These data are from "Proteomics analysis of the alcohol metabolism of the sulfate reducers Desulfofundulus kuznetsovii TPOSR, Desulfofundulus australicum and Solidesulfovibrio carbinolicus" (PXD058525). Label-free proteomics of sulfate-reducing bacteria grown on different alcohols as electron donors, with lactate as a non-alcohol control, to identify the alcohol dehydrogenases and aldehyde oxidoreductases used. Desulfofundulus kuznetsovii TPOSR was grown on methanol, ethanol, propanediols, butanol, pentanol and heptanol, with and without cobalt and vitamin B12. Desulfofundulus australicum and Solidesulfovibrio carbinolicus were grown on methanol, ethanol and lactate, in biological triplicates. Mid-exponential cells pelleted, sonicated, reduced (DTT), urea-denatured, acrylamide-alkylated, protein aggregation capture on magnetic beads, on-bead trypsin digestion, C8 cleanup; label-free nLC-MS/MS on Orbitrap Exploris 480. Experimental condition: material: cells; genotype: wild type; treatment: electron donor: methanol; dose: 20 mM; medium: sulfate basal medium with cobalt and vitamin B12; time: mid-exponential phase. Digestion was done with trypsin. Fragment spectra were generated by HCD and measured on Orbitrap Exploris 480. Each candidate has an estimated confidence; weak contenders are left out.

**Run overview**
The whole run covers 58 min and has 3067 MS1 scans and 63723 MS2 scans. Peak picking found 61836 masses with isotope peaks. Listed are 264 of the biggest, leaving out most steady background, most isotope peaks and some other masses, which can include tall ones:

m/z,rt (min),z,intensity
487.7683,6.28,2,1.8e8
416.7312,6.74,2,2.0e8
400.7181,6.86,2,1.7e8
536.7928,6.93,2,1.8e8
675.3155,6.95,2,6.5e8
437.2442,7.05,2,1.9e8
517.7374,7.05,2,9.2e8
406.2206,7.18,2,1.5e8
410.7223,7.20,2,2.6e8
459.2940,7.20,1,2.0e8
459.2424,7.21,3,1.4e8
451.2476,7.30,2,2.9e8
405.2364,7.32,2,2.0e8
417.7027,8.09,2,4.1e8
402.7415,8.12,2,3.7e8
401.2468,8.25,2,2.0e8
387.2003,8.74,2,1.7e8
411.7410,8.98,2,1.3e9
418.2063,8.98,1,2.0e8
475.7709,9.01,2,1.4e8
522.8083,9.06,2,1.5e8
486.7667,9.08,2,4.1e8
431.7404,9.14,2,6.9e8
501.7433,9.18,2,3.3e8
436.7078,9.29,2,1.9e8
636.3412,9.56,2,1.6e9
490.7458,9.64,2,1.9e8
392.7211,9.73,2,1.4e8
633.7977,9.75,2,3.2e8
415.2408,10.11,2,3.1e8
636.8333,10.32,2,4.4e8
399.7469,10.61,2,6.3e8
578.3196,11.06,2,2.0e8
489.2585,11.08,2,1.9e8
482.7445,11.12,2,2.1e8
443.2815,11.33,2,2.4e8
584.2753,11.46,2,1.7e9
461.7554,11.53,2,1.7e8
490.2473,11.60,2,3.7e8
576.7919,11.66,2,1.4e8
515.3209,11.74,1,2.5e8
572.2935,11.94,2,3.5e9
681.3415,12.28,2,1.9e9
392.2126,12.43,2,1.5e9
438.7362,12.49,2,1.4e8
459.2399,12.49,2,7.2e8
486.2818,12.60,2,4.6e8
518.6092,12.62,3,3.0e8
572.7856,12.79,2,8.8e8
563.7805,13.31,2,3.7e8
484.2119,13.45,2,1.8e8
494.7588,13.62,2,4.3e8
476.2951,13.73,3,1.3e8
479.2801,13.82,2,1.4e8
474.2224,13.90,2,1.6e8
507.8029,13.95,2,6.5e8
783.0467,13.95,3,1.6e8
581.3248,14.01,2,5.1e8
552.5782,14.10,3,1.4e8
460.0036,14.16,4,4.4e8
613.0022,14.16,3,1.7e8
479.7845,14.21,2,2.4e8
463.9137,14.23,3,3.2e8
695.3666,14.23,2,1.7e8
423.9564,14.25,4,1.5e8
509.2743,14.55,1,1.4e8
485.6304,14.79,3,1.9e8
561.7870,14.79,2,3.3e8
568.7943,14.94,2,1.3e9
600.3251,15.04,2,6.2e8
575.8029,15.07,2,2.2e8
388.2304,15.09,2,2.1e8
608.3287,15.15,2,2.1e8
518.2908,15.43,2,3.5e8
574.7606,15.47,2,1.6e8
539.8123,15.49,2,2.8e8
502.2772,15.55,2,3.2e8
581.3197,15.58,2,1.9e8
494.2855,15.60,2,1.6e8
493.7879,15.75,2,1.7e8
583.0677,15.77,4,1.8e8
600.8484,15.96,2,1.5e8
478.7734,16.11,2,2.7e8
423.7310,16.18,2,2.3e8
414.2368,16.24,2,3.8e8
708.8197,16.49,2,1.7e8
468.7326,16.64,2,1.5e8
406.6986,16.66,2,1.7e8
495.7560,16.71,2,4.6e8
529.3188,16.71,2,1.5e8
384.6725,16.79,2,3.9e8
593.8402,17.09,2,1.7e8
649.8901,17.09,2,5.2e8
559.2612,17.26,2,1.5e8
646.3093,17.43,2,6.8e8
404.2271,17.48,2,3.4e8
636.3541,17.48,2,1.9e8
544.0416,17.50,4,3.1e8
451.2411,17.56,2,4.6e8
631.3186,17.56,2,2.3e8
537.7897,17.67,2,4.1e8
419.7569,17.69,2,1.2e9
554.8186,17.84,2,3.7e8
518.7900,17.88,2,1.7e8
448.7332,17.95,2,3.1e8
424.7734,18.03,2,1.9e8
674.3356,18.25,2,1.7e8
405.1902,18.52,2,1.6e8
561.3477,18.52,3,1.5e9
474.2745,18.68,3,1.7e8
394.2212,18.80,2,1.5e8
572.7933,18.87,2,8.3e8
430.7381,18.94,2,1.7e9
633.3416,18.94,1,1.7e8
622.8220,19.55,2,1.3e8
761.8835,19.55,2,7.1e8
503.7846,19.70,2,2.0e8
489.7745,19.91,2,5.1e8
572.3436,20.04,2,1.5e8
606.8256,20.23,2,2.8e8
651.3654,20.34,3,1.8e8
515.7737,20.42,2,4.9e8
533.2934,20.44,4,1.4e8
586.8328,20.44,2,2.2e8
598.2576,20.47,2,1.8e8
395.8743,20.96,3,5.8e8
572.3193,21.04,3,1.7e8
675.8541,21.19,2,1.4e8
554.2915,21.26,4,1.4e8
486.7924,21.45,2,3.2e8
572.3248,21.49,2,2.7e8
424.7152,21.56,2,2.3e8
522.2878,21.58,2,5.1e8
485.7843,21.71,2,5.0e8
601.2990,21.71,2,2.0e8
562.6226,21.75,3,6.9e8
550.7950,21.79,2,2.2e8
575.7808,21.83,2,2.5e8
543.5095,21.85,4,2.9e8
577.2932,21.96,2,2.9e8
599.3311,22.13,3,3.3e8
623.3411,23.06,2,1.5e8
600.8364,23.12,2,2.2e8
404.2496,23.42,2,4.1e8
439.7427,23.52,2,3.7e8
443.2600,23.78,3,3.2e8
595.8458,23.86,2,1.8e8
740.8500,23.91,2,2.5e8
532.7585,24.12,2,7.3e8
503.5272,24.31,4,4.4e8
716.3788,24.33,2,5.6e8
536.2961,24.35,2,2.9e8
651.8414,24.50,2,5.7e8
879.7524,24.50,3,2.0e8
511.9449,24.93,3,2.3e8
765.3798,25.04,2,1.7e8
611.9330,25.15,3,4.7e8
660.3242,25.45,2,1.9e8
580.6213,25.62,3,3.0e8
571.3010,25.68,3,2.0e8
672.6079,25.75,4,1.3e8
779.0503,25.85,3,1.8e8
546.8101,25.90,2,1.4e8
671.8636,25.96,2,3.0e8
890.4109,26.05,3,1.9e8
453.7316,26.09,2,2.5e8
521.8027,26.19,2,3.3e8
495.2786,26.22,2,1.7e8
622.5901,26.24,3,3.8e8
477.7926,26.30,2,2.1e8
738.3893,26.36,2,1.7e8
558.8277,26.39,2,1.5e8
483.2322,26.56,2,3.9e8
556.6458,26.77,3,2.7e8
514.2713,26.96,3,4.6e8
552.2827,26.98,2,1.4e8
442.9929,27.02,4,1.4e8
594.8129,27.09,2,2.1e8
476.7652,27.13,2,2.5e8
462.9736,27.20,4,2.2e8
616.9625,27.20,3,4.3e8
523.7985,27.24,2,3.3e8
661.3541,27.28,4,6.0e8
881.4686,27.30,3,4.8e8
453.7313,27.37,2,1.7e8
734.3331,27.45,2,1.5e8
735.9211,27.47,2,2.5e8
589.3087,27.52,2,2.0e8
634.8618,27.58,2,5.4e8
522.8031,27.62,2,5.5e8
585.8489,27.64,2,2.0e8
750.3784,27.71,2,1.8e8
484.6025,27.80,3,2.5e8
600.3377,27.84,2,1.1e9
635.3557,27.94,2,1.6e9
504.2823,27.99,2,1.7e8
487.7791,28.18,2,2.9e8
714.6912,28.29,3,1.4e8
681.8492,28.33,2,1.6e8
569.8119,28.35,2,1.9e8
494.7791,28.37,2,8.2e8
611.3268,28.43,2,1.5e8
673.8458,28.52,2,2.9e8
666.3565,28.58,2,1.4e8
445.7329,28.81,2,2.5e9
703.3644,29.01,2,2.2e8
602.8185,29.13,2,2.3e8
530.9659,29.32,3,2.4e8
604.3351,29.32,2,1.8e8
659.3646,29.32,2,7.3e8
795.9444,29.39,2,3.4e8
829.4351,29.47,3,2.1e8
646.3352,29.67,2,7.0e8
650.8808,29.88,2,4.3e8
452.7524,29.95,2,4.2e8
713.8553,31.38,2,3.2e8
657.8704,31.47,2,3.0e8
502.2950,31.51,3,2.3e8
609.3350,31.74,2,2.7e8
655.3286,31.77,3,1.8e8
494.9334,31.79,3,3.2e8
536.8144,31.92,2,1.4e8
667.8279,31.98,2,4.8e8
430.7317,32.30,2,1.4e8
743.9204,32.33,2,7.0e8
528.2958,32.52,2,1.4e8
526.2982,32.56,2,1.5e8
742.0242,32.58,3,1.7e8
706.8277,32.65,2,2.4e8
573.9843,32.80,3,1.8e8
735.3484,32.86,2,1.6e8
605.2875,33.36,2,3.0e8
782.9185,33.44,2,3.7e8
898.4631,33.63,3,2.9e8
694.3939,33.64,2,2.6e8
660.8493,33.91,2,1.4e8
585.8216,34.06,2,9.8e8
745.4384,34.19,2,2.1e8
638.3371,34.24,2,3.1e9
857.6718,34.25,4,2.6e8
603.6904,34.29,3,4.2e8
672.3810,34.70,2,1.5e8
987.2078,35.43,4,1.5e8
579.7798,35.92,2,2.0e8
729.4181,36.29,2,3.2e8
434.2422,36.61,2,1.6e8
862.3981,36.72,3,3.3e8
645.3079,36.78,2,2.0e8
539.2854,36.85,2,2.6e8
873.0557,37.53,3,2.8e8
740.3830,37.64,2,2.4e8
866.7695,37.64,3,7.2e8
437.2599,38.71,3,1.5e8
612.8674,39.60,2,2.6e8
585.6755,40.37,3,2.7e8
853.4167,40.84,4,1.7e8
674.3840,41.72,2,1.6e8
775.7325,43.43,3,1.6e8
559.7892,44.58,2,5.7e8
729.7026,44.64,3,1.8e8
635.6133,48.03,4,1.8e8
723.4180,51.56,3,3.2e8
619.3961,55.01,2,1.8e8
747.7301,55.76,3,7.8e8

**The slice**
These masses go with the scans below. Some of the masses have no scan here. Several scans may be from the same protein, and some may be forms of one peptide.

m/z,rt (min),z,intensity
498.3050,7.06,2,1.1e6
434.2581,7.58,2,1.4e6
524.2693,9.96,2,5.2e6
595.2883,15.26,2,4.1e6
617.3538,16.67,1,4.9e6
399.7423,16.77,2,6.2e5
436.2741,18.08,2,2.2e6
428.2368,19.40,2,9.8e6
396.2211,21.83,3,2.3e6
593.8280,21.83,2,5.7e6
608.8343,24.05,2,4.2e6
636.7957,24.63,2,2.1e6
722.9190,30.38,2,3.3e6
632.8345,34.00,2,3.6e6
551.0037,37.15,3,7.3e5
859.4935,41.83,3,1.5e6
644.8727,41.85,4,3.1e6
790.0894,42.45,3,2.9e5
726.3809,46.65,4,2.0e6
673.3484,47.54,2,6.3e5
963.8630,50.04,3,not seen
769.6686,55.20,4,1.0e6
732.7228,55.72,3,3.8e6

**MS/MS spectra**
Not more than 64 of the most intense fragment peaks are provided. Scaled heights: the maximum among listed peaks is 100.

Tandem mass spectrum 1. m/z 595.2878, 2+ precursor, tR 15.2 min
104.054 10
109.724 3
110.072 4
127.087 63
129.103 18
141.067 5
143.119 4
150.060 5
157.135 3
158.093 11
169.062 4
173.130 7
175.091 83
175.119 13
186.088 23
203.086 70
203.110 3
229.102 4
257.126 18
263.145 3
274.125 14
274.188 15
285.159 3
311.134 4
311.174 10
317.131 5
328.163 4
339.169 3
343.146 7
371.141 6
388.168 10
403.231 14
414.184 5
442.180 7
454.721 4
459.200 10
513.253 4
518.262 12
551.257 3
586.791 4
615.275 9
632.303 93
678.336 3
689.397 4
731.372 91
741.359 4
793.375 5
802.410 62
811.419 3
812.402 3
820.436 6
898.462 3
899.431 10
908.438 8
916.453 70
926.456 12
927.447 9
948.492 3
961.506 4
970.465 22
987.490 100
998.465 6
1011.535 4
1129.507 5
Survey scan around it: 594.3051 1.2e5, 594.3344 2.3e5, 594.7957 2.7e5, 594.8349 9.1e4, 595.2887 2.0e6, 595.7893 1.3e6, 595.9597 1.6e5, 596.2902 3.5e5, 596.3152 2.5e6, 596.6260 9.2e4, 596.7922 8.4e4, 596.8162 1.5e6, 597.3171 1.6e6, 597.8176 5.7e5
Peaks accounted for: 175.119 = y1, 274.188 = y2, 403.231 = y3, 518.262 = y4, 632.303 = y5, 731.372 = y6, 802.410 = y7, 916.453 = y8, 987.490 = y9, 203.086 = b2, 274.125 = b3, 388.168 = b4, 459.200 = b5, 158.093 = y1-17, 615.275 = y5-17, 899.431 = y8-17, 970.465 = y9-17, 551.257 = y10-17(2+), 371.141 = b4-17, 442.180 = b5-17, 175.091 = a2, 186.088 = int AN, 257.126 = int ANA, 285.159 = int NAV, 317.131 = int MAN, 104.054 = imm(M)
What it could be:
1) AMANAVNDEVR (99%)
From: Multidrug transporter AcrB (C3Y92_00850, A0A4P6HHP1, Solidesulfovibrio carbinolicus)

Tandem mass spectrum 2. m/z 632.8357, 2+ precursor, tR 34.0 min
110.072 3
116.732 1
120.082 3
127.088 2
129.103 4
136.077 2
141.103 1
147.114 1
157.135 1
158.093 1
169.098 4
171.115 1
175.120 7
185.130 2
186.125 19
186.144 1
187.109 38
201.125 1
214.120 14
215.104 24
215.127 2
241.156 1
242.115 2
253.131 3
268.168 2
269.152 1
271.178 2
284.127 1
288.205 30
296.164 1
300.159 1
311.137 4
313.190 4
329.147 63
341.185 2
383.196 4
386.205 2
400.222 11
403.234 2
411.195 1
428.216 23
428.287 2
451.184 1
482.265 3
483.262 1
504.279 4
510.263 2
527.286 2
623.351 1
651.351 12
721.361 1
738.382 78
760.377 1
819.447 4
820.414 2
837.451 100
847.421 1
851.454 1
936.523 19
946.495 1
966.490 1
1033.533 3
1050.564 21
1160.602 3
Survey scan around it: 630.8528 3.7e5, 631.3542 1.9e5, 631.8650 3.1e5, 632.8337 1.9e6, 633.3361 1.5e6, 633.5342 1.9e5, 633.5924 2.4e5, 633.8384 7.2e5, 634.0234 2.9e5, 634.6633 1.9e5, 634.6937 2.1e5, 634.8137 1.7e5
Peaks accounted for: 175.120 = y1, 288.205 = y2, 403.234 = y3, 504.279 = y4, 651.351 = y5, 738.382 = y6, 837.451 = y7, 936.523 = y8, 1050.564 = y9, 215.104 = b2, 329.147 = b3, 428.216 = b4, 527.286 = b5, 158.093 = y1-17, 271.178 = y2-17, 386.205 = y3-17, 721.361 = y6-17, 819.447 = y7-18, 1033.533 = y9-17, 311.137 = b3-18, 510.263 = b5-17, 187.109 = a2, 400.222 = a4, 186.125 = int VN-28, 214.120 = int VN, 313.190 = int VNV, 451.184 = int SFTD, 120.082 = imm(F)
What it could be:
1) DVNVVSFTDLR (99%)
From: Proline--tRNA ligase (proS, A0A4P6HQB2, Solidesulfovibrio carbinolicus)

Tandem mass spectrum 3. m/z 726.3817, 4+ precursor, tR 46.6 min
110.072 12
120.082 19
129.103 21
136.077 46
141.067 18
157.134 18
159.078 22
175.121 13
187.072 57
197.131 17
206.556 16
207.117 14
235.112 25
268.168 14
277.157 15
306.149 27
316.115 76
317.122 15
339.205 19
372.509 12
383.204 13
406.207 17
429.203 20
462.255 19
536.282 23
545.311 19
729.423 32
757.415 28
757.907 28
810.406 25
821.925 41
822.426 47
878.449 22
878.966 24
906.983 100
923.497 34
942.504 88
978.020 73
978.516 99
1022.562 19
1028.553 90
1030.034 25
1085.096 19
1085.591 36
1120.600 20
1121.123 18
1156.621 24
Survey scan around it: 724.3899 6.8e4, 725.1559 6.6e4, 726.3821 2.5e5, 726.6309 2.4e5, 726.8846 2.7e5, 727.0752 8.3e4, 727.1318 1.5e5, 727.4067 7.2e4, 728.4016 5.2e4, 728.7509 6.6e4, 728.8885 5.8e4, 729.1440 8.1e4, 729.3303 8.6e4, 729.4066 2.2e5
Peaks accounted for: 536.282 = y9(2+), 757.415 = y13(2+), 821.925 = y14(2+), 878.449 = y15(2+), 906.983 = y16(2+), 942.504 = y17(2+), 978.020 = y18(2+), 1028.553 = y19(2+), 1085.096 = y20(2+), 1120.600 = y21(2+), 187.072 = b2, 316.115 = b3, 429.203 = b4, 129.103 = y1-18, 159.078 = a2, 277.157 = int IY, 306.149 = int YAA, 383.204 = int ERP, 136.077 = imm(Y), 822.426 = y14(2+) 13C, 978.516 = y18(2+) 13C, 1085.591 = y20(2+) 13C
What it could be:
1) ADEIYAALTAAGIETLLDDRDERPGVK (99%)
From: Proline--tRNA ligase (proS, A0A4P6HQB2, Solidesulfovibrio carbinolicus)

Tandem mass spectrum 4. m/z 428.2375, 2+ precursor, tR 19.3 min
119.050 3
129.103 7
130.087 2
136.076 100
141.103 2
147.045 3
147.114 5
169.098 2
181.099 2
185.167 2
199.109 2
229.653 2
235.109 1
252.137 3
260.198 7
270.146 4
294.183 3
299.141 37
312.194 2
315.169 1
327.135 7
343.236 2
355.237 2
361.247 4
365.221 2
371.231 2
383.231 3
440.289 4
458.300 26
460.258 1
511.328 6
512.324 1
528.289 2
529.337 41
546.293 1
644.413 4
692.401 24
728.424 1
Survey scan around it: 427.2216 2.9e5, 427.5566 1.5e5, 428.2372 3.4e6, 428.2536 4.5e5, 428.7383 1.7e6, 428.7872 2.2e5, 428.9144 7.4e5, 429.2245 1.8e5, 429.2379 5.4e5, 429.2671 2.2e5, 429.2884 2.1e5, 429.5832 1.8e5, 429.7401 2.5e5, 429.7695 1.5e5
Peaks accounted for: 147.114 = y1, 260.198 = y2, 361.247 = y3, 458.300 = y4, 229.653 = y4(2+), 529.337 = y5, 692.401 = y6, 327.135 = b2, 129.103 = y1-18, 130.087 = y1-17, 343.236 = y3-18, 440.289 = y4-18, 511.328 = y5-18, 299.141 = a2, 141.103 = int AP-28, 169.098 = int AP, 181.099 = int PT-18, 199.109 = int PT, 235.109 = int YA, 252.137 = int APT-18, 270.146 = int APT, 294.183 = int PTL-18, 312.194 = int PTL, 383.231 = int APTL, 136.076 = imm(Y)
What it could be:
1) YYAPTLK (99%)
From: Proline--tRNA ligase (proS, A0A4P6HQB2, Solidesulfovibrio carbinolicus)

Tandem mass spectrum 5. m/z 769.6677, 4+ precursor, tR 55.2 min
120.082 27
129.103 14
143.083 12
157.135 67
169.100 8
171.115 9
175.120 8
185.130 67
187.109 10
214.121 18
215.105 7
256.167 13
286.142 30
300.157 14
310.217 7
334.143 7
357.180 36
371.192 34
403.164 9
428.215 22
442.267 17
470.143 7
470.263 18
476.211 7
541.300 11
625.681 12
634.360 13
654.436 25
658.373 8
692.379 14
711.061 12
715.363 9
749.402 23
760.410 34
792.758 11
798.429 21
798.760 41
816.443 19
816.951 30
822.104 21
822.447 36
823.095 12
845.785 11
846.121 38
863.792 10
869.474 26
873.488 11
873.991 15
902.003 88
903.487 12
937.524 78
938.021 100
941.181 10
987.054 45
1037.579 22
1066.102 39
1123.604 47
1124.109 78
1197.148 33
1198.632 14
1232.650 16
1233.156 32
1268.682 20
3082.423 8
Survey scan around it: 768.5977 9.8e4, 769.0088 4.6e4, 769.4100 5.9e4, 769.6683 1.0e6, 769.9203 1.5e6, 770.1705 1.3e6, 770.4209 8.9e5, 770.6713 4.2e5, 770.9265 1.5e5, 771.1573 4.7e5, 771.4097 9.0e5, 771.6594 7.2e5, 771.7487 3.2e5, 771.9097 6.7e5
Peaks accounted for: 175.120 = y1, 654.436 = y6, 634.360 = y12(2+), 760.410 = y14(2+), 816.951 = y15(2+), 873.488 = y16(2+), 902.003 = y17(2+), 937.524 = y18(2+), 987.054 = y19(2+), 658.373 = y19(3+), 1037.579 = y20(2+), 1066.102 = y21(2+), 711.061 = y21(3+), 1123.604 = y22(2+), 749.402 = y22(3+), 1197.148 = y23(2+), 798.429 = y23(3+), 1232.650 = y24(2+), 822.104 = y24(3+), 845.785 = y25(3+), 869.474 = y26(3+), 185.130 = b2, 256.167 = b3, 371.192 = b4, 470.263 = b5, 541.300 = b6, 157.135 = a2, 442.267 = a5, 143.083 = int AA, 169.100 = int AP, 171.115 = int VA, 187.109 = int DV-28, 214.121 = int AAA, 215.105 = int DV, 286.142 = int ADV, 300.157 = int LAD, 334.143 = int AFD, 357.180 = int ADVA, 120.082 = imm(F), 798.760 = y23(3+) 13C, 873.991 = y16(2+) 13C, 938.021 = y18(2+) 13C, 1124.109 = y22(2+) 13C, 1233.156 = y24(2+) 13C
What it could be:
1) ALADVAAAFDGTVAGLLHDAAAREDAPIVVR (99%)
From: Multidrug transporter AcrB (C3Y92_00850, A0A4P6HHP1, Solidesulfovibrio carbinolicus)

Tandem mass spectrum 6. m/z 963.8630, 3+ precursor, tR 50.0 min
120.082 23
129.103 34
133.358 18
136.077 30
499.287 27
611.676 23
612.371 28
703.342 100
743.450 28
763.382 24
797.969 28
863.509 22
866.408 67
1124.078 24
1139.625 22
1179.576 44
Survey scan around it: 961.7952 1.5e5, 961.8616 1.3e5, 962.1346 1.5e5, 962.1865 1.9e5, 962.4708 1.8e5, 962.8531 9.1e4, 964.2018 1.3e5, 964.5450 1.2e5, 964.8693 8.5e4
Peaks accounted for: 703.342 = y7, 866.408 = y8, 1179.576 = y11, 1139.625 = y22(2+), 612.371 = b6, 863.509 = b9, 797.969 = b16-17(2+), 136.077 = imm(Y)
What it could be:
1) IKVAEAPPGPPVLQTLVAELYGPTDASR (60%)
From: Multidrug transporter AcrB (C3Y92_00850, A0A4P6HHP1, Solidesulfovibrio carbinolicus), if the peptide is right

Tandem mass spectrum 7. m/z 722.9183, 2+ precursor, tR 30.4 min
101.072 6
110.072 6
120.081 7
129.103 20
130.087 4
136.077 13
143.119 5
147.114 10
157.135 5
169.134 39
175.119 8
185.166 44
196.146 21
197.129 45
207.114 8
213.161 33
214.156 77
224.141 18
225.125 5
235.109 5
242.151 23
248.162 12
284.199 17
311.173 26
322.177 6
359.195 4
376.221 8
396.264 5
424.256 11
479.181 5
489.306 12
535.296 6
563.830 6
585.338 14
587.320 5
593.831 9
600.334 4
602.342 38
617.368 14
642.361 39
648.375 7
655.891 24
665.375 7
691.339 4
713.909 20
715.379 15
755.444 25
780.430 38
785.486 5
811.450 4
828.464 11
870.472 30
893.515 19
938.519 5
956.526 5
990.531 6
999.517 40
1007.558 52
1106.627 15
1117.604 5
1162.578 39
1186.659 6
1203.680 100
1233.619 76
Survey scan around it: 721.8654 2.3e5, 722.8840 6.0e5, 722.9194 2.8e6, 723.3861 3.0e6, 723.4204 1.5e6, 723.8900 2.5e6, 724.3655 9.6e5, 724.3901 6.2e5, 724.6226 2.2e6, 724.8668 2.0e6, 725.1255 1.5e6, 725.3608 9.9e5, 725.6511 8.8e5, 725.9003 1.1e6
Peaks accounted for: 147.114 = y1, 248.162 = y2, 376.221 = y3, 489.306 = y4, 617.368 = y5, 780.430 = y6, 893.515 = y7, 1007.558 = y8, 1106.627 = y9, 1203.680 = y10, 602.342 = y10(2+), 242.151 = b2, 828.464 = b7, 956.526 = b8, 129.103 = y1-18, 130.087 = y1-17, 359.195 = y3-17, 600.334 = y5-17, 990.531 = y8-17, 1186.659 = y10-17, 593.831 = y10-17(2+), 224.141 = b2-18, 225.125 = b2-17, 322.177 = b3-17, 535.296 = b5-17, 648.375 = b6-17, 938.519 = b8-18, 101.072 = a1, 214.156 = a2, 713.909 = parent-18(2+), 169.134 = int PV-28, 197.129 = int PV, 311.173 = int PVN, 424.256 = int LPVN, 587.320 = int PVNLY, 715.379 = int PVNLYQ, 136.077 = imm(Y)
What it could be:
1) QLPVNLYQIQTK (99%)
From: Proline--tRNA ligase (proS, A0A4P6HQB2, Solidesulfovibrio carbinolicus)
Further peaks fit a co-eluting peptide: VIAYEDLGPEAIR/2 at m/z 723.39, with 175.119 = y1, 213.161 = b2, 284.199 = b3, 585.338 = y5, 642.361 = y6, 755.444 = y7, 870.472 = y8, 999.517 = y9, 1162.578 = y10, 1233.619 = y11

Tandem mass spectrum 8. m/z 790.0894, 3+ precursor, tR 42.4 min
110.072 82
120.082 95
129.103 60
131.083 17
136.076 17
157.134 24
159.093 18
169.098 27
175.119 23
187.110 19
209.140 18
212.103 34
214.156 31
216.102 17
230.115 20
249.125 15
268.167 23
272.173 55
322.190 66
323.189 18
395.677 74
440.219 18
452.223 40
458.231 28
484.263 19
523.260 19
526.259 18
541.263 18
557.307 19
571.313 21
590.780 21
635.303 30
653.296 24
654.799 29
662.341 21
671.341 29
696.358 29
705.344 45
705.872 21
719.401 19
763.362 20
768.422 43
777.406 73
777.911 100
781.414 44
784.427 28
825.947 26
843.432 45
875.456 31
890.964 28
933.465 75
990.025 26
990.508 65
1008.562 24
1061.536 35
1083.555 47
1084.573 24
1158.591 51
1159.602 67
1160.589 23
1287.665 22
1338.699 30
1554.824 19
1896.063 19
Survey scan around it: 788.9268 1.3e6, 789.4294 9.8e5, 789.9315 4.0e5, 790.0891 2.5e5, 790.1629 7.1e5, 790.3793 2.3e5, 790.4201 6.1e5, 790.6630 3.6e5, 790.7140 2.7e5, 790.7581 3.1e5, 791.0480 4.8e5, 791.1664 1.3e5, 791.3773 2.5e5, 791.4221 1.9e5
Peaks accounted for: 175.119 = y1, 875.456 = y7, 990.508 = y8, 1061.536 = y9, 1158.591 = y10, 777.406 = y14(2+), 216.102 = b3, 458.231 = b5, 571.313 = b6, 635.303 = y11-17(2+), 890.964 = y16-17(2+), 440.219 = b5-18, 268.167 = int PAV, 557.307 = int LWKE, 159.093 = imm(W), 777.911 = y14(2+) 13C, 1159.602 = y10 13C
What it could be:
1) SGALEILMPAVQPADLWKESGR (90%)
From: Proline--tRNA ligase (proS, A0A4P6HQB2, Solidesulfovibrio carbinolicus)

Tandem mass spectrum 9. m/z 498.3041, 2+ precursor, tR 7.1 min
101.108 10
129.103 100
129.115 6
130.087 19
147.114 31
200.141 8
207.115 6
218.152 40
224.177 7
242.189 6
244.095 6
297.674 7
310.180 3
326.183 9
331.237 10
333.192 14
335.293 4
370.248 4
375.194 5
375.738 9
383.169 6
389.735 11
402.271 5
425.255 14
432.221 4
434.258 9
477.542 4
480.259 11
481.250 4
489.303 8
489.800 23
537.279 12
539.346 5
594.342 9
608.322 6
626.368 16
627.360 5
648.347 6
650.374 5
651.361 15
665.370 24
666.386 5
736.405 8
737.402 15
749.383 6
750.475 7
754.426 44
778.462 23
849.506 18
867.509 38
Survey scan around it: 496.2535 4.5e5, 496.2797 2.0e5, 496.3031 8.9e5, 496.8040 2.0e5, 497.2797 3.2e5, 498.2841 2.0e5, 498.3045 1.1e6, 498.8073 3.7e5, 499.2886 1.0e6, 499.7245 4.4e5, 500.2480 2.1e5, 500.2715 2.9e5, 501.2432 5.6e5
Peaks accounted for: 147.114 = y1, 218.152 = y2, 331.237 = y3, 402.271 = y4, 626.368 = y6, 754.426 = y7, 867.509 = y8, 434.258 = y8(2+), 242.189 = b2, 370.248 = b3, 594.342 = b5, 297.674 = b5(2+), 333.192 = b6(2+), 778.462 = b7, 389.735 = b7(2+), 849.506 = b8, 425.255 = b8(2+), 129.103 = y1-18, 130.087 = y1-17, 200.141 = y2-18, 737.402 = y7-17, 224.177 = b2-18, 648.347 = b6-17, 101.108 = a1, 489.303 = parent-18(2+), 489.800 = parent-17(2+)
What it could be:
1) KLQSHAIAK (99%)
From: Multidrug transporter AcrB (C3Y92_00850, A0A4P6HHP1, Solidesulfovibrio carbinolicus)

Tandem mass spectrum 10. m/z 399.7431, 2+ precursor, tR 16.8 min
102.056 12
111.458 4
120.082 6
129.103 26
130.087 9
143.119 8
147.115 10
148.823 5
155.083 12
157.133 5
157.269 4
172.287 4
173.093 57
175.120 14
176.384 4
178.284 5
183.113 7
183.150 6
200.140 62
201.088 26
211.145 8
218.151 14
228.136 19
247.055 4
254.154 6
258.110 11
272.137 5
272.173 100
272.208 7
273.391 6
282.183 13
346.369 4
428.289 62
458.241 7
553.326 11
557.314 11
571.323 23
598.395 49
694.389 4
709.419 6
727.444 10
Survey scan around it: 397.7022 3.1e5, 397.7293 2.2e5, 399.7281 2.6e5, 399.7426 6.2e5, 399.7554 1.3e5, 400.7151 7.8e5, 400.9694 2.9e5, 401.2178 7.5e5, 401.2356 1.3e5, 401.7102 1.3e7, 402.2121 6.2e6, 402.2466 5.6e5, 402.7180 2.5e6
Peaks accounted for: 147.115 = y1, 218.151 = y2, 428.289 = y4, 598.395 = y6, 727.444 = y7, 201.088 = b2, 258.110 = b3, 129.103 = y1-18, 130.087 = y1-17, 200.140 = y2-18, 173.093 = a2, 282.183 = int PLA, 102.056 = imm(E)
What it could be:
1) AEGIPLAK (95%)
From: Multidrug transporter AcrB (C3Y92_00850, A0A4P6HHP1, Solidesulfovibrio carbinolicus)

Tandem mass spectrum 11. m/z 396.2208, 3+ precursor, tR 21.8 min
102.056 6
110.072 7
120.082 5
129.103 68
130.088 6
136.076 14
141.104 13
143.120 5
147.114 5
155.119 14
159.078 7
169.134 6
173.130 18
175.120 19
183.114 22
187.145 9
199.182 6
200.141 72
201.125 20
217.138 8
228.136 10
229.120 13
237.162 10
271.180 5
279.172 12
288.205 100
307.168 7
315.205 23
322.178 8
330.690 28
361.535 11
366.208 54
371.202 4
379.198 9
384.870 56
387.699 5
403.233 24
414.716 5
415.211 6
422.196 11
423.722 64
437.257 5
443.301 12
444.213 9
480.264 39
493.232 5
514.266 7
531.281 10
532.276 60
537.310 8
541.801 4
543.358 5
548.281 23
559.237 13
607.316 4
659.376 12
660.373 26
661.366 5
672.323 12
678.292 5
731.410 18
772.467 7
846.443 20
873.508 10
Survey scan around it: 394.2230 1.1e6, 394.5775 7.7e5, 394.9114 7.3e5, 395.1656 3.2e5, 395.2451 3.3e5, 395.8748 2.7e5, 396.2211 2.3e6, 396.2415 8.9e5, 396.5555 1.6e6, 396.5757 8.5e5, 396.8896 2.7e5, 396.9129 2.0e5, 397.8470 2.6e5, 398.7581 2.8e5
Peaks accounted for: 175.120 = y1, 288.205 = y2, 403.233 = y3, 532.276 = y4, 660.373 = y5, 330.690 = y5(2+), 731.410 = y6, 366.208 = y6(2+), 846.443 = y7, 423.722 = y7(2+), 480.264 = y8(2+), 228.136 = b2, 271.180 = y2-17, 514.266 = y4-18, 322.178 = y5-17(2+), 414.716 = y7-18(2+), 415.211 = y7-17(2+), 200.141 = a2, 201.125 = int LD-28, 229.120 = int LD, 444.213 = int DAKE, 102.056 = imm(E)
What it could be:
1) NLLDAKEDLR (99%)
From: Proline--tRNA ligase (proS, A0A4P6HQB2, Solidesulfovibrio carbinolicus)

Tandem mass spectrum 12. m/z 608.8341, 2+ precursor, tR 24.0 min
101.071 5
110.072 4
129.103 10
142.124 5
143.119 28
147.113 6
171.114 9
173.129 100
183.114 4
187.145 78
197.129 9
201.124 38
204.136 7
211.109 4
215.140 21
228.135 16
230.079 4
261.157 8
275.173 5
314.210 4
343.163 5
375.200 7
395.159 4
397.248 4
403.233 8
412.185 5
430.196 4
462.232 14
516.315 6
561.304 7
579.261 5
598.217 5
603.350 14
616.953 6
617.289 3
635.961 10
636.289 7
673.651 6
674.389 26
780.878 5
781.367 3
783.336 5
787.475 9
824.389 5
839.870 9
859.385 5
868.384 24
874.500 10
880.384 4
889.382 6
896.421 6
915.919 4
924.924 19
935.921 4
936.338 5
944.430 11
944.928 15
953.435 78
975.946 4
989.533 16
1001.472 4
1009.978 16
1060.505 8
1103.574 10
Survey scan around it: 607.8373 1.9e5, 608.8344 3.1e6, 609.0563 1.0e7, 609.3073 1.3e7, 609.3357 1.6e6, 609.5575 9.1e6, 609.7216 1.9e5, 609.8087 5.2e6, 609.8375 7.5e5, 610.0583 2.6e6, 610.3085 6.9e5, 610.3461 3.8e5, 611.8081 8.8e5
Peaks accounted for: 147.113 = y1, 204.136 = y2, 275.173 = y3, 403.233 = y5, 516.315 = y6, 603.350 = y7, 674.389 = y8, 787.475 = y9, 874.500 = y10, 989.533 = y11, 1103.574 = y12, 228.135 = b2, 343.163 = b3, 430.196 = b4, 129.103 = y1-18, 211.109 = b2-17, 412.185 = b4-18
What it could be:
1) INDSLASLGAAGK (99%)
From: Multidrug transporter AcrB (C3Y92_00850, A0A4P6HHP1, Solidesulfovibrio carbinolicus)

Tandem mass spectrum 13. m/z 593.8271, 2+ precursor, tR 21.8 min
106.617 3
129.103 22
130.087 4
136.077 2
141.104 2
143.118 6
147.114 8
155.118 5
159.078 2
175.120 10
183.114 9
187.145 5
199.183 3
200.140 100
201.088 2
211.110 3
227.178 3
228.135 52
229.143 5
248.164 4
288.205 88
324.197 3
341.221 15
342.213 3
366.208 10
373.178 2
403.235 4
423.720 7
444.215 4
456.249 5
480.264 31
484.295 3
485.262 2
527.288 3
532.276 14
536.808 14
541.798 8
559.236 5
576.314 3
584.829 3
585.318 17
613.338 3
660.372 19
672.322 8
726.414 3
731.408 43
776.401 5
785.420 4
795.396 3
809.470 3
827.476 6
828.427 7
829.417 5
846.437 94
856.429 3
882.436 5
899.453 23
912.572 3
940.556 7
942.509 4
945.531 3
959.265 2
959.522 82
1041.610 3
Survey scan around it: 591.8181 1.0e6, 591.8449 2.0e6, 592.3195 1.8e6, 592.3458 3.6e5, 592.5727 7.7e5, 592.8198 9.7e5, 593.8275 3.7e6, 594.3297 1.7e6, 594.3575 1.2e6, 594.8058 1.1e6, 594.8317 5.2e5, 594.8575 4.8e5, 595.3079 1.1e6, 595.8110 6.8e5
The same neutral mass as scan 11, at another charge and at about the same time. The peaks in common include that scan's y3, y4, y5, y6, y6(2+), y7, y7(2+) and y8(2+).
Peaks accounted for: 175.120 = y1, 288.205 = y2, 403.235 = y3, 532.276 = y4, 660.372 = y5, 731.408 = y6, 366.208 = y6(2+), 846.437 = y7, 423.720 = y7(2+), 959.522 = y8, 480.264 = y8(2+), 536.808 = y9(2+), 228.135 = b2, 341.221 = b3, 456.249 = b4, 527.288 = b5, 899.453 = b8, 828.427 = y7-18, 829.417 = y7-17, 211.110 = b2-17, 324.197 = b3-17, 200.140 = a2, 584.829 = parent-18(2+), 585.318 = parent-17(2+), 199.183 = int LL-28, 227.178 = int LL, 444.215 = int DAKE
What it could be:
1) NLLDAKEDLR (99%)
From: Proline--tRNA ligase (proS, A0A4P6HQB2, Solidesulfovibrio carbinolicus)

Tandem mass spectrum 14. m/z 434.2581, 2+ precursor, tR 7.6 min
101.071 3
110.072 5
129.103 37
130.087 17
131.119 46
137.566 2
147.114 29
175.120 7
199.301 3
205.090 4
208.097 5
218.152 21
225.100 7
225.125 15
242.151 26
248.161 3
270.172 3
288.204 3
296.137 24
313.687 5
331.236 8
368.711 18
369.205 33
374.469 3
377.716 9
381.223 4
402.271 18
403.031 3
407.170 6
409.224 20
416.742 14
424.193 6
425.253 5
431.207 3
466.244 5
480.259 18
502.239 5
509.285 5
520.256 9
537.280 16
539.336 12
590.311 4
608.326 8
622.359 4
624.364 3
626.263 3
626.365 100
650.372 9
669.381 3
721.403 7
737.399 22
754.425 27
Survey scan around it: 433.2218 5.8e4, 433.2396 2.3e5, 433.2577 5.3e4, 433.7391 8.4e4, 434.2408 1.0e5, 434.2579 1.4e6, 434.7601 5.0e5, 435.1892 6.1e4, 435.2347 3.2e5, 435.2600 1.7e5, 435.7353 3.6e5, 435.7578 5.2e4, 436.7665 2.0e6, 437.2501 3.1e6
Relative to scan 9, the neutral mass is about 128.09 Da lighter. Recurring here: that scan's y1, y2, y3, y4, y6 and y7. Shifted by that mass: scan 9's b3 to 242.151 (b2 here), b5 to 466.244 (b4 here), b7 to 650.372 (b6 here), b8 to 721.403 (b7 here).
Peaks accounted for: 147.114 = y1, 218.152 = y2, 331.236 = y3, 402.271 = y4, 539.336 = y5, 270.172 = y5(2+), 626.365 = y6, 313.687 = y6(2+), 754.425 = y7, 377.716 = y7(2+), 242.151 = b2, 466.244 = b4, 537.280 = b5, 650.372 = b6, 721.403 = b7, 129.103 = y1-18, 130.087 = y1-17, 737.399 = y7-17, 368.711 = y7-18(2+), 369.205 = y7-17(2+), 225.125 = b2-17, 520.256 = b5-17, 509.285 = a5, 425.253 = parent-18(2+), 225.100 = int SH, 296.137 = int SHA, 409.224 = int SHAI, 101.071 = imm(Q), 110.072 = imm(H)
What it could be:
1) LQSHAIAK (99%)
From: Multidrug transporter AcrB (C3Y92_00850, A0A4P6HHP1, Solidesulfovibrio carbinolicus)

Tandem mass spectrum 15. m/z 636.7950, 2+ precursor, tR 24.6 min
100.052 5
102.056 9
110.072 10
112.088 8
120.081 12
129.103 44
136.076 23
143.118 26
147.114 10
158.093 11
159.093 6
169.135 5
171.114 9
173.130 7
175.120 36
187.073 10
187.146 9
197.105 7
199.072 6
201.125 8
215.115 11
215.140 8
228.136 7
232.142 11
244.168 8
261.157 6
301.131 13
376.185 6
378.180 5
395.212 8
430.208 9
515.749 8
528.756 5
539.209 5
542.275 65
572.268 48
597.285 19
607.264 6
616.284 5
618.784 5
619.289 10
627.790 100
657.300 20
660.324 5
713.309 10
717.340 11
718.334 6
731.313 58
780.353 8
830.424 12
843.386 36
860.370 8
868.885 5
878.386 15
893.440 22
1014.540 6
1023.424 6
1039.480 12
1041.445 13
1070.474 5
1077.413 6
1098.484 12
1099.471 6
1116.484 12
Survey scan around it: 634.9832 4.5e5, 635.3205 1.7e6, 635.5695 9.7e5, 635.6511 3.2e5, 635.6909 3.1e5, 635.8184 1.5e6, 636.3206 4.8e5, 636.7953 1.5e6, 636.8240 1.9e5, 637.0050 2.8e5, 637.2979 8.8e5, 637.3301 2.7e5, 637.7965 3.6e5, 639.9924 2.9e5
Peaks accounted for: 175.120 = y1, 232.142 = y2, 395.212 = y3, 542.275 = y4, 657.300 = y5, 843.386 = y6, 528.756 = y8(2+), 572.268 = y9(2+), 430.208 = b4, 616.284 = b5, 731.313 = b6, 878.386 = b7, 1041.445 = b8, 1098.484 = b9, 158.093 = y1-17, 215.115 = y2-17, 378.180 = y3-17, 1039.480 = y8-17, 199.072 = b2-18, 713.309 = b6-18, 860.370 = b7-18, 1023.424 = b8-18, 102.056 = a1, 1070.474 = a9, 627.790 = parent-18(2+), 112.088 = imm(R-17), 120.081 = imm(F), 136.076 = imm(Y), 159.093 = imm(W)
What it could be:
1) ESGRWDFYGR (99%)
From: Proline--tRNA ligase (proS, A0A4P6HQB2, Solidesulfovibrio carbinolicus)

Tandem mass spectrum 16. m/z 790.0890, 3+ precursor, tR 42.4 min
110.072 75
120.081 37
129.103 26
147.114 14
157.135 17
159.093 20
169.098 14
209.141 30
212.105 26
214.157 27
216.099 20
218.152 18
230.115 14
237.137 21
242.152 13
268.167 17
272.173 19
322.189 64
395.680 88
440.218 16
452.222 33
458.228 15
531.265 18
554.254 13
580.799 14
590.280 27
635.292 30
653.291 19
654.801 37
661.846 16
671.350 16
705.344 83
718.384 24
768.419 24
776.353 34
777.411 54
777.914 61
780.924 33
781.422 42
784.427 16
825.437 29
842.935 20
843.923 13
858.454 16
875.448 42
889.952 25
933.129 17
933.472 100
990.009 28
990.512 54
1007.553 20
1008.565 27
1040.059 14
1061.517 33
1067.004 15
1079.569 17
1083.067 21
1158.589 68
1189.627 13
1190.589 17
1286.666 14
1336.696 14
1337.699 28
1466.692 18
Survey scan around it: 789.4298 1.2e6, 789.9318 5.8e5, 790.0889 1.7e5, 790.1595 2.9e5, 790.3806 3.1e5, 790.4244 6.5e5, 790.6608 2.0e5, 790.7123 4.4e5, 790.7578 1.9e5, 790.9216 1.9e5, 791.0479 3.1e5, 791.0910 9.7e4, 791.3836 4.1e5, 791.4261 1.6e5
The same precursor as scan 8 and at about the same time. Shared peaks include scan 8's b3, b5, y8, y9, y10 and y14(2+).
Peaks accounted for: 990.512 = y8, 1061.517 = y9, 531.265 = y9(2+), 1158.589 = y10, 1286.666 = y11, 777.411 = y14(2+), 842.935 = y15(2+), 216.099 = b3, 458.228 = b5, 858.454 = y7-17, 768.419 = y14-18(2+), 440.218 = b5-18, 784.427 = parent-17(3+), 159.093 = imm(W), 777.914 = y14(2+) 13C
What it could be:
1) SGALEILMPAVQPADLWKESGR (90%)
From: Proline--tRNA ligase (proS, A0A4P6HQB2, Solidesulfovibrio carbinolicus)

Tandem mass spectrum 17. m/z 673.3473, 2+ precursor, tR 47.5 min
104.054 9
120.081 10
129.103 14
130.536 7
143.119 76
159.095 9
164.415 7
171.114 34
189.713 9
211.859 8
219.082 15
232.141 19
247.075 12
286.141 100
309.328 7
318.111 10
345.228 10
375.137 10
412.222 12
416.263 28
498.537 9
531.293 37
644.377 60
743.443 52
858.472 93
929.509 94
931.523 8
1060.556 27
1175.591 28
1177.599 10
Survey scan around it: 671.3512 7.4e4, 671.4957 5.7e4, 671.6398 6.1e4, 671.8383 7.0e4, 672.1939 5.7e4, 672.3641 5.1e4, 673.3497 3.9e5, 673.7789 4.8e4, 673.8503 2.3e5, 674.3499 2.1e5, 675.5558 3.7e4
Peaks accounted for: 232.141 = y2, 345.228 = y3, 416.263 = y4, 531.293 = y5, 644.377 = y6, 743.443 = y7, 858.472 = y8, 929.509 = y9, 1060.556 = y10, 1175.591 = y11, 171.114 = b2, 286.141 = b3, 143.119 = a2, 219.082 = int DM-28, 247.075 = int DM, 318.111 = int DMA, 104.054 = imm(M)
What it could be:
1) GLDMADVLDALGR (99%)
From: Multidrug transporter AcrB (C3Y92_00850, A0A4P6HHP1, Solidesulfovibrio carbinolicus)

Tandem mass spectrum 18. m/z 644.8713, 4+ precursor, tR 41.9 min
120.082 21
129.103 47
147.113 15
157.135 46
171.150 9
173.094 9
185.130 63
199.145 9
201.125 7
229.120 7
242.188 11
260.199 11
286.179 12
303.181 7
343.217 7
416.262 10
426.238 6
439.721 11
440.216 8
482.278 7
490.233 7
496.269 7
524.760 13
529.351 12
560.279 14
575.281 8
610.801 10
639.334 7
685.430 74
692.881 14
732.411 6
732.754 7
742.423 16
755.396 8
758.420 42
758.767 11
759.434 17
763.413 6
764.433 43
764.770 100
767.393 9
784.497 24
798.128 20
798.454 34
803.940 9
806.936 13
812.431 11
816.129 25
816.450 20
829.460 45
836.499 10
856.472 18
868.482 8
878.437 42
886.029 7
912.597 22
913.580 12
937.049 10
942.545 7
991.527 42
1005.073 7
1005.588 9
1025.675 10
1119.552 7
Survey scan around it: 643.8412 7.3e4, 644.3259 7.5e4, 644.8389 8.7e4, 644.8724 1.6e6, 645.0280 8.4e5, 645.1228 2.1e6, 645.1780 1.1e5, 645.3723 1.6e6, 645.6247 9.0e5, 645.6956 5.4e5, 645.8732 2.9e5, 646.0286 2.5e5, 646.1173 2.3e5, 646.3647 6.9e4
Peaks accounted for: 147.113 = y1, 260.199 = y2, 685.430 = y7, 343.217 = y7(2+), 784.497 = y8, 912.597 = y9, 1025.675 = y10, 836.499 = y16(2+), 886.029 = y17(2+), 1005.073 = y19(2+), 764.433 = y22(3+), 798.128 = y23(3+), 185.130 = b2, 286.179 = b3, 129.103 = y1-18, 242.188 = y2-18, 767.393 = b15-18(2+), 157.135 = a2, 426.238 = int PAASV, 120.082 = imm(F), 764.770 = y22(3+) 13C
What it could be:
1) IATPGQHTVEEVAAFLKVPAASVIK (90%)
From: Proline--tRNA ligase (proS, A0A4P6HQB2, Solidesulfovibrio carbinolicus)
Further peaks fit a co-eluting peptide: AAAEHVALDLLANDLLQR/3 at m/z 645.02, with 303.181 = y2, 416.262 = y3, 529.351 = y4, 758.420 = y6, 763.413 = b8, 829.460 = y7, 878.437 = b9, 942.545 = y8, 991.527 = b10

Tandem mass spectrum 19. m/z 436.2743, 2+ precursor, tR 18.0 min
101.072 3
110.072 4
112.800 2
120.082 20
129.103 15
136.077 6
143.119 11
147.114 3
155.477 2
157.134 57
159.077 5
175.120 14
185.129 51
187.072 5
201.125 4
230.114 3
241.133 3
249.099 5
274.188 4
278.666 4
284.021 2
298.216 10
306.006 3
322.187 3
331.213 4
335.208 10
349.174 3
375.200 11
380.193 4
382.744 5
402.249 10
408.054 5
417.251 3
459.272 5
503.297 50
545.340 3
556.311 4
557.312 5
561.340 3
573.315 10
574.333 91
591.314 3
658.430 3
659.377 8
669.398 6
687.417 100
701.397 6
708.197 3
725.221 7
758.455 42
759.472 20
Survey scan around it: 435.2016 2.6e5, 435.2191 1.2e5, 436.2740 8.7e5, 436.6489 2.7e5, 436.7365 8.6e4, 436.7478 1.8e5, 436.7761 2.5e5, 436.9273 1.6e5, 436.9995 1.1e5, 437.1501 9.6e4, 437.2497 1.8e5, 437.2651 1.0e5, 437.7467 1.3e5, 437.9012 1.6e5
Peaks accounted for: 175.120 = y1, 274.188 = y2, 402.249 = y3, 503.297 = y4, 574.333 = y5, 687.417 = y6, 758.455 = y7, 185.129 = b2, 298.216 = b3, 557.312 = y5-17, 278.666 = y5-18(2+), 335.208 = y6-18(2+), 157.134 = a2, 230.114 = int TQ, 101.072 = imm(Q)
What it could be:
1) LALATQVR (99%)
From: Multidrug transporter AcrB (C3Y92_00850, A0A4P6HHP1, Solidesulfovibrio carbinolicus)

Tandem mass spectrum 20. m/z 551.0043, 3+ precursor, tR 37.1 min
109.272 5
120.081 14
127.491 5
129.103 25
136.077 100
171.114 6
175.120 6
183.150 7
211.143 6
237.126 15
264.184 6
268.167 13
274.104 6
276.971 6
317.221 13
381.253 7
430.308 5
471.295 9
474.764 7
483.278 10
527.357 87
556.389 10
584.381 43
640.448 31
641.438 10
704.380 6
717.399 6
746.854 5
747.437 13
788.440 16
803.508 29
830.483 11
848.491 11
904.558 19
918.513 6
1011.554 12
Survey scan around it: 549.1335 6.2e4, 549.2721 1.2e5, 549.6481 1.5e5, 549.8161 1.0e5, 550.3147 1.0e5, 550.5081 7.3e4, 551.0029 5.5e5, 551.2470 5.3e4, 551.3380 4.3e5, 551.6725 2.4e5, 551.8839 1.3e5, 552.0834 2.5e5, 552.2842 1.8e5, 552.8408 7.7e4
Peaks accounted for: 317.221 = y3, 430.308 = y4, 527.357 = y5, 264.184 = y5(2+), 640.448 = y6, 803.508 = y7, 904.558 = y8, 471.295 = b5, 584.381 = b6, 747.437 = b7, 848.491 = b8, 1011.554 = b9, 129.103 = y1-18, 830.483 = b8-18, 556.389 = a6, 171.114 = int GI, 183.150 = int LP-28, 211.143 = int LP, 268.167 = int PLG, 381.253 = int LPLG, 136.077 = imm(Y)
What it could be:
1) KLTAGIYTYLPLGLK (99%)
From: Proline--tRNA ligase (proS, A0A4P6HQB2, Solidesulfovibrio carbinolicus)

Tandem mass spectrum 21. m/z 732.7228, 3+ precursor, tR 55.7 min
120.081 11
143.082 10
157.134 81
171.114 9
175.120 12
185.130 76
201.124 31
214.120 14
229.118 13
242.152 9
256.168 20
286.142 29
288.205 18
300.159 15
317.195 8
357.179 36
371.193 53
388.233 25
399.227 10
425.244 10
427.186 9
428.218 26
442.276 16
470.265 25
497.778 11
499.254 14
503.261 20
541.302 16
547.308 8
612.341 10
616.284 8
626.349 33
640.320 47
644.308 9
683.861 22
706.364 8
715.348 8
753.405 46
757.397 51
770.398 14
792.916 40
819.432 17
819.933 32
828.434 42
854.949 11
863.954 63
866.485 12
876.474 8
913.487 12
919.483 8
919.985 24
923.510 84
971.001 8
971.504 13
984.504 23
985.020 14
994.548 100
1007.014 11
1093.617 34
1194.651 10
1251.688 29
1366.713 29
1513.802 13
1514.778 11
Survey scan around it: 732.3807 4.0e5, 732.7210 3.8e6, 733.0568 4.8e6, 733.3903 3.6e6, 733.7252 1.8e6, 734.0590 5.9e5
Compared with scan 5, the neutral mass is about 879.50 Da lighter. Recurring here: that scan's b2, b3, b4, b5, b6 and y1. Moved by the same mass, divided by the ion's charge: that scan's y18(2+) to 497.778 (y10(2+) here), y19(2+) to 547.308 (y11(2+) here), y21(2+) to 626.349 (y13(2+) here), y22(2+) to 683.861 (y14(2+) here), y23(2+) to 757.397 (y15(2+) here).
Peaks accounted for: 175.120 = y1, 317.195 = y3, 388.233 = y4, 503.261 = y5, 640.320 = y6, 753.405 = y7, 866.485 = y8, 923.510 = y9, 994.548 = y10, 497.778 = y10(2+), 1093.617 = y11, 547.308 = y11(2+), 1251.688 = y13, 626.349 = y13(2+), 1366.713 = y14, 683.861 = y14(2+), 757.397 = y15(2+), 792.916 = y16(2+), 828.434 = y17(2+), 863.954 = y18(2+), 913.487 = y19(2+), 971.001 = y20(2+), 185.130 = b2, 256.168 = b3, 371.193 = b4, 470.265 = b5, 541.302 = b6, 612.341 = b7, 819.432 = y17-18(2+), 854.949 = y18-18(2+), 157.134 = a2, 143.082 = int AA, 171.114 = int VA, 201.124 = int TV, 214.120 = int AAA, 242.152 = int VAA, 286.142 = int ADV, 300.159 = int LAD, 357.179 = int ADVA, 399.227 = int LADV, 120.081 = imm(F), 819.933 = y17-18(2+) 13C, 971.504 = y20(2+) 13C
What it could be:
1) ALADVAAAFDGTVAGLLHDAAAR (99%)
From: Multidrug transporter AcrB (C3Y92_00850, A0A4P6HHP1, Solidesulfovibrio carbinolicus)

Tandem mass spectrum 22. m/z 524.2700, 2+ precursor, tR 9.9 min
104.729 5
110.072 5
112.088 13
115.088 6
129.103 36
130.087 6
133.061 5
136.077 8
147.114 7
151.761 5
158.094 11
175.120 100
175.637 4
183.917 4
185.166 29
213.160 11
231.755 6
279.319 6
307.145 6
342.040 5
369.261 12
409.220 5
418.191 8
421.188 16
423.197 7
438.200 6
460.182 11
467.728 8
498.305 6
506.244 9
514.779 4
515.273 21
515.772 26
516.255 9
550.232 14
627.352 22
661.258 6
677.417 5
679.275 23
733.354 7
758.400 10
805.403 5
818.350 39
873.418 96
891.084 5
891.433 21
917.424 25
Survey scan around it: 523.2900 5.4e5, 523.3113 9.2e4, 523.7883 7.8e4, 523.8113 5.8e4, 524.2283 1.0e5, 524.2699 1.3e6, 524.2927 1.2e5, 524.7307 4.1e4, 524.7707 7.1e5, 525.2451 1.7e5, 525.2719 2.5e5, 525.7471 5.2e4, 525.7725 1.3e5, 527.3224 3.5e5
Peaks accounted for: 175.120 = y1, 421.188 = y3, 550.232 = y4, 679.275 = y5, 418.191 = y6(2+), 467.728 = y7(2+), 213.160 = b2, 369.261 = b3, 498.305 = b4, 627.352 = b5, 758.400 = b6, 873.418 = b7, 158.094 = y1-17, 661.258 = y5-18, 818.350 = y6-17, 917.424 = y7-17, 185.166 = a2, 112.088 = imm(R-17)
What it could be:
1) IVREEMDR (99%)
From: Proline--tRNA ligase (proS, A0A4P6HQB2, Solidesulfovibrio carbinolicus)

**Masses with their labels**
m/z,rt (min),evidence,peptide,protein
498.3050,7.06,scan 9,KLQSHAIAK,Multidrug transporter AcrB (A0A4P6HHP1)
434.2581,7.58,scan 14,LQSHAIAK,Multidrug transporter AcrB (A0A4P6HHP1)
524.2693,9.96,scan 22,IVREEMDR,proS
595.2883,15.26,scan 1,AMANAVNDEVR,Multidrug transporter AcrB (A0A4P6HHP1)
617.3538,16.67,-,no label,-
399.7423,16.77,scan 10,AEGIPLAK,Multidrug transporter AcrB (A0A4P6HHP1)
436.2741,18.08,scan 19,LALATQVR,Multidrug transporter AcrB (A0A4P6HHP1)
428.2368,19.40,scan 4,YYAPTLK,proS
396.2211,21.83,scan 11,NLLDAKEDLR,proS
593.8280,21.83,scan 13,NLLDAKEDLR,proS
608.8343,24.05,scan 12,INDSLASLGAAGK,Multidrug transporter AcrB (A0A4P6HHP1)
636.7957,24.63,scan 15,ESGRWDFYGR,proS
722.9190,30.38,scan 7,QLPVNLYQIQTK,proS
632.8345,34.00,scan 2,DVNVVSFTDLR,proS
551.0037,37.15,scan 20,KLTAGIYTYLPLGLK,proS
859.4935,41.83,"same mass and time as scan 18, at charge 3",IATPGQHTVEEVAAFLKVPAASVIK,proS
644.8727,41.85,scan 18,IATPGQHTVEEVAAFLKVPAASVIK,proS
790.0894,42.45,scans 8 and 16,SGALEILMPAVQPADLWKESGR,proS
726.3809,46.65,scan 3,ADEIYAALTAAGIETLLDDRDERPGVK,proS
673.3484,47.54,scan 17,GLDMADVLDALGR,Multidrug transporter AcrB (A0A4P6HHP1)
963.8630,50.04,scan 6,IKVAEAPPGPPVLQTLVAELYGPTDASR (uncertain),"Multidrug transporter AcrB (A0A4P6HHP1), if the peptide is right"
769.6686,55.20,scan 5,ALADVAAAFDGTVAGLLHDAAAREDAPIVVR,Multidrug transporter AcrB (A0A4P6HHP1)
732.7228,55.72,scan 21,ALADVAAAFDGTVAGLLHDAAAR,Multidrug transporter AcrB (A0A4P6HHP1)

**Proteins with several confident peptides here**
- Scans 1, 5, 9, 10, 12, 14, 17, 19 and 21: 9 peptides of Multidrug transporter AcrB (C3Y92_00850, A0A4P6HHP1, Solidesulfovibrio carbinolicus). These scans cover residues 168-178, 209-221, 668-676, 721-728, 770-800, 871-883 and 1007-1014 of its 1086 residues. Scan 6 may belong here too.
- Scans 2, 3, 4, 7, 8, 11, 13, 15, 16, 18, 20 and 22: 10 peptides of Proline--tRNA ligase (proS, A0A4P6HQB2, Solidesulfovibrio carbinolicus). These scans cover residues 6-12, 34-48, 56-91, 127-138, 255-279, 307-316, 374-384 and 488-514 of its 575 residues.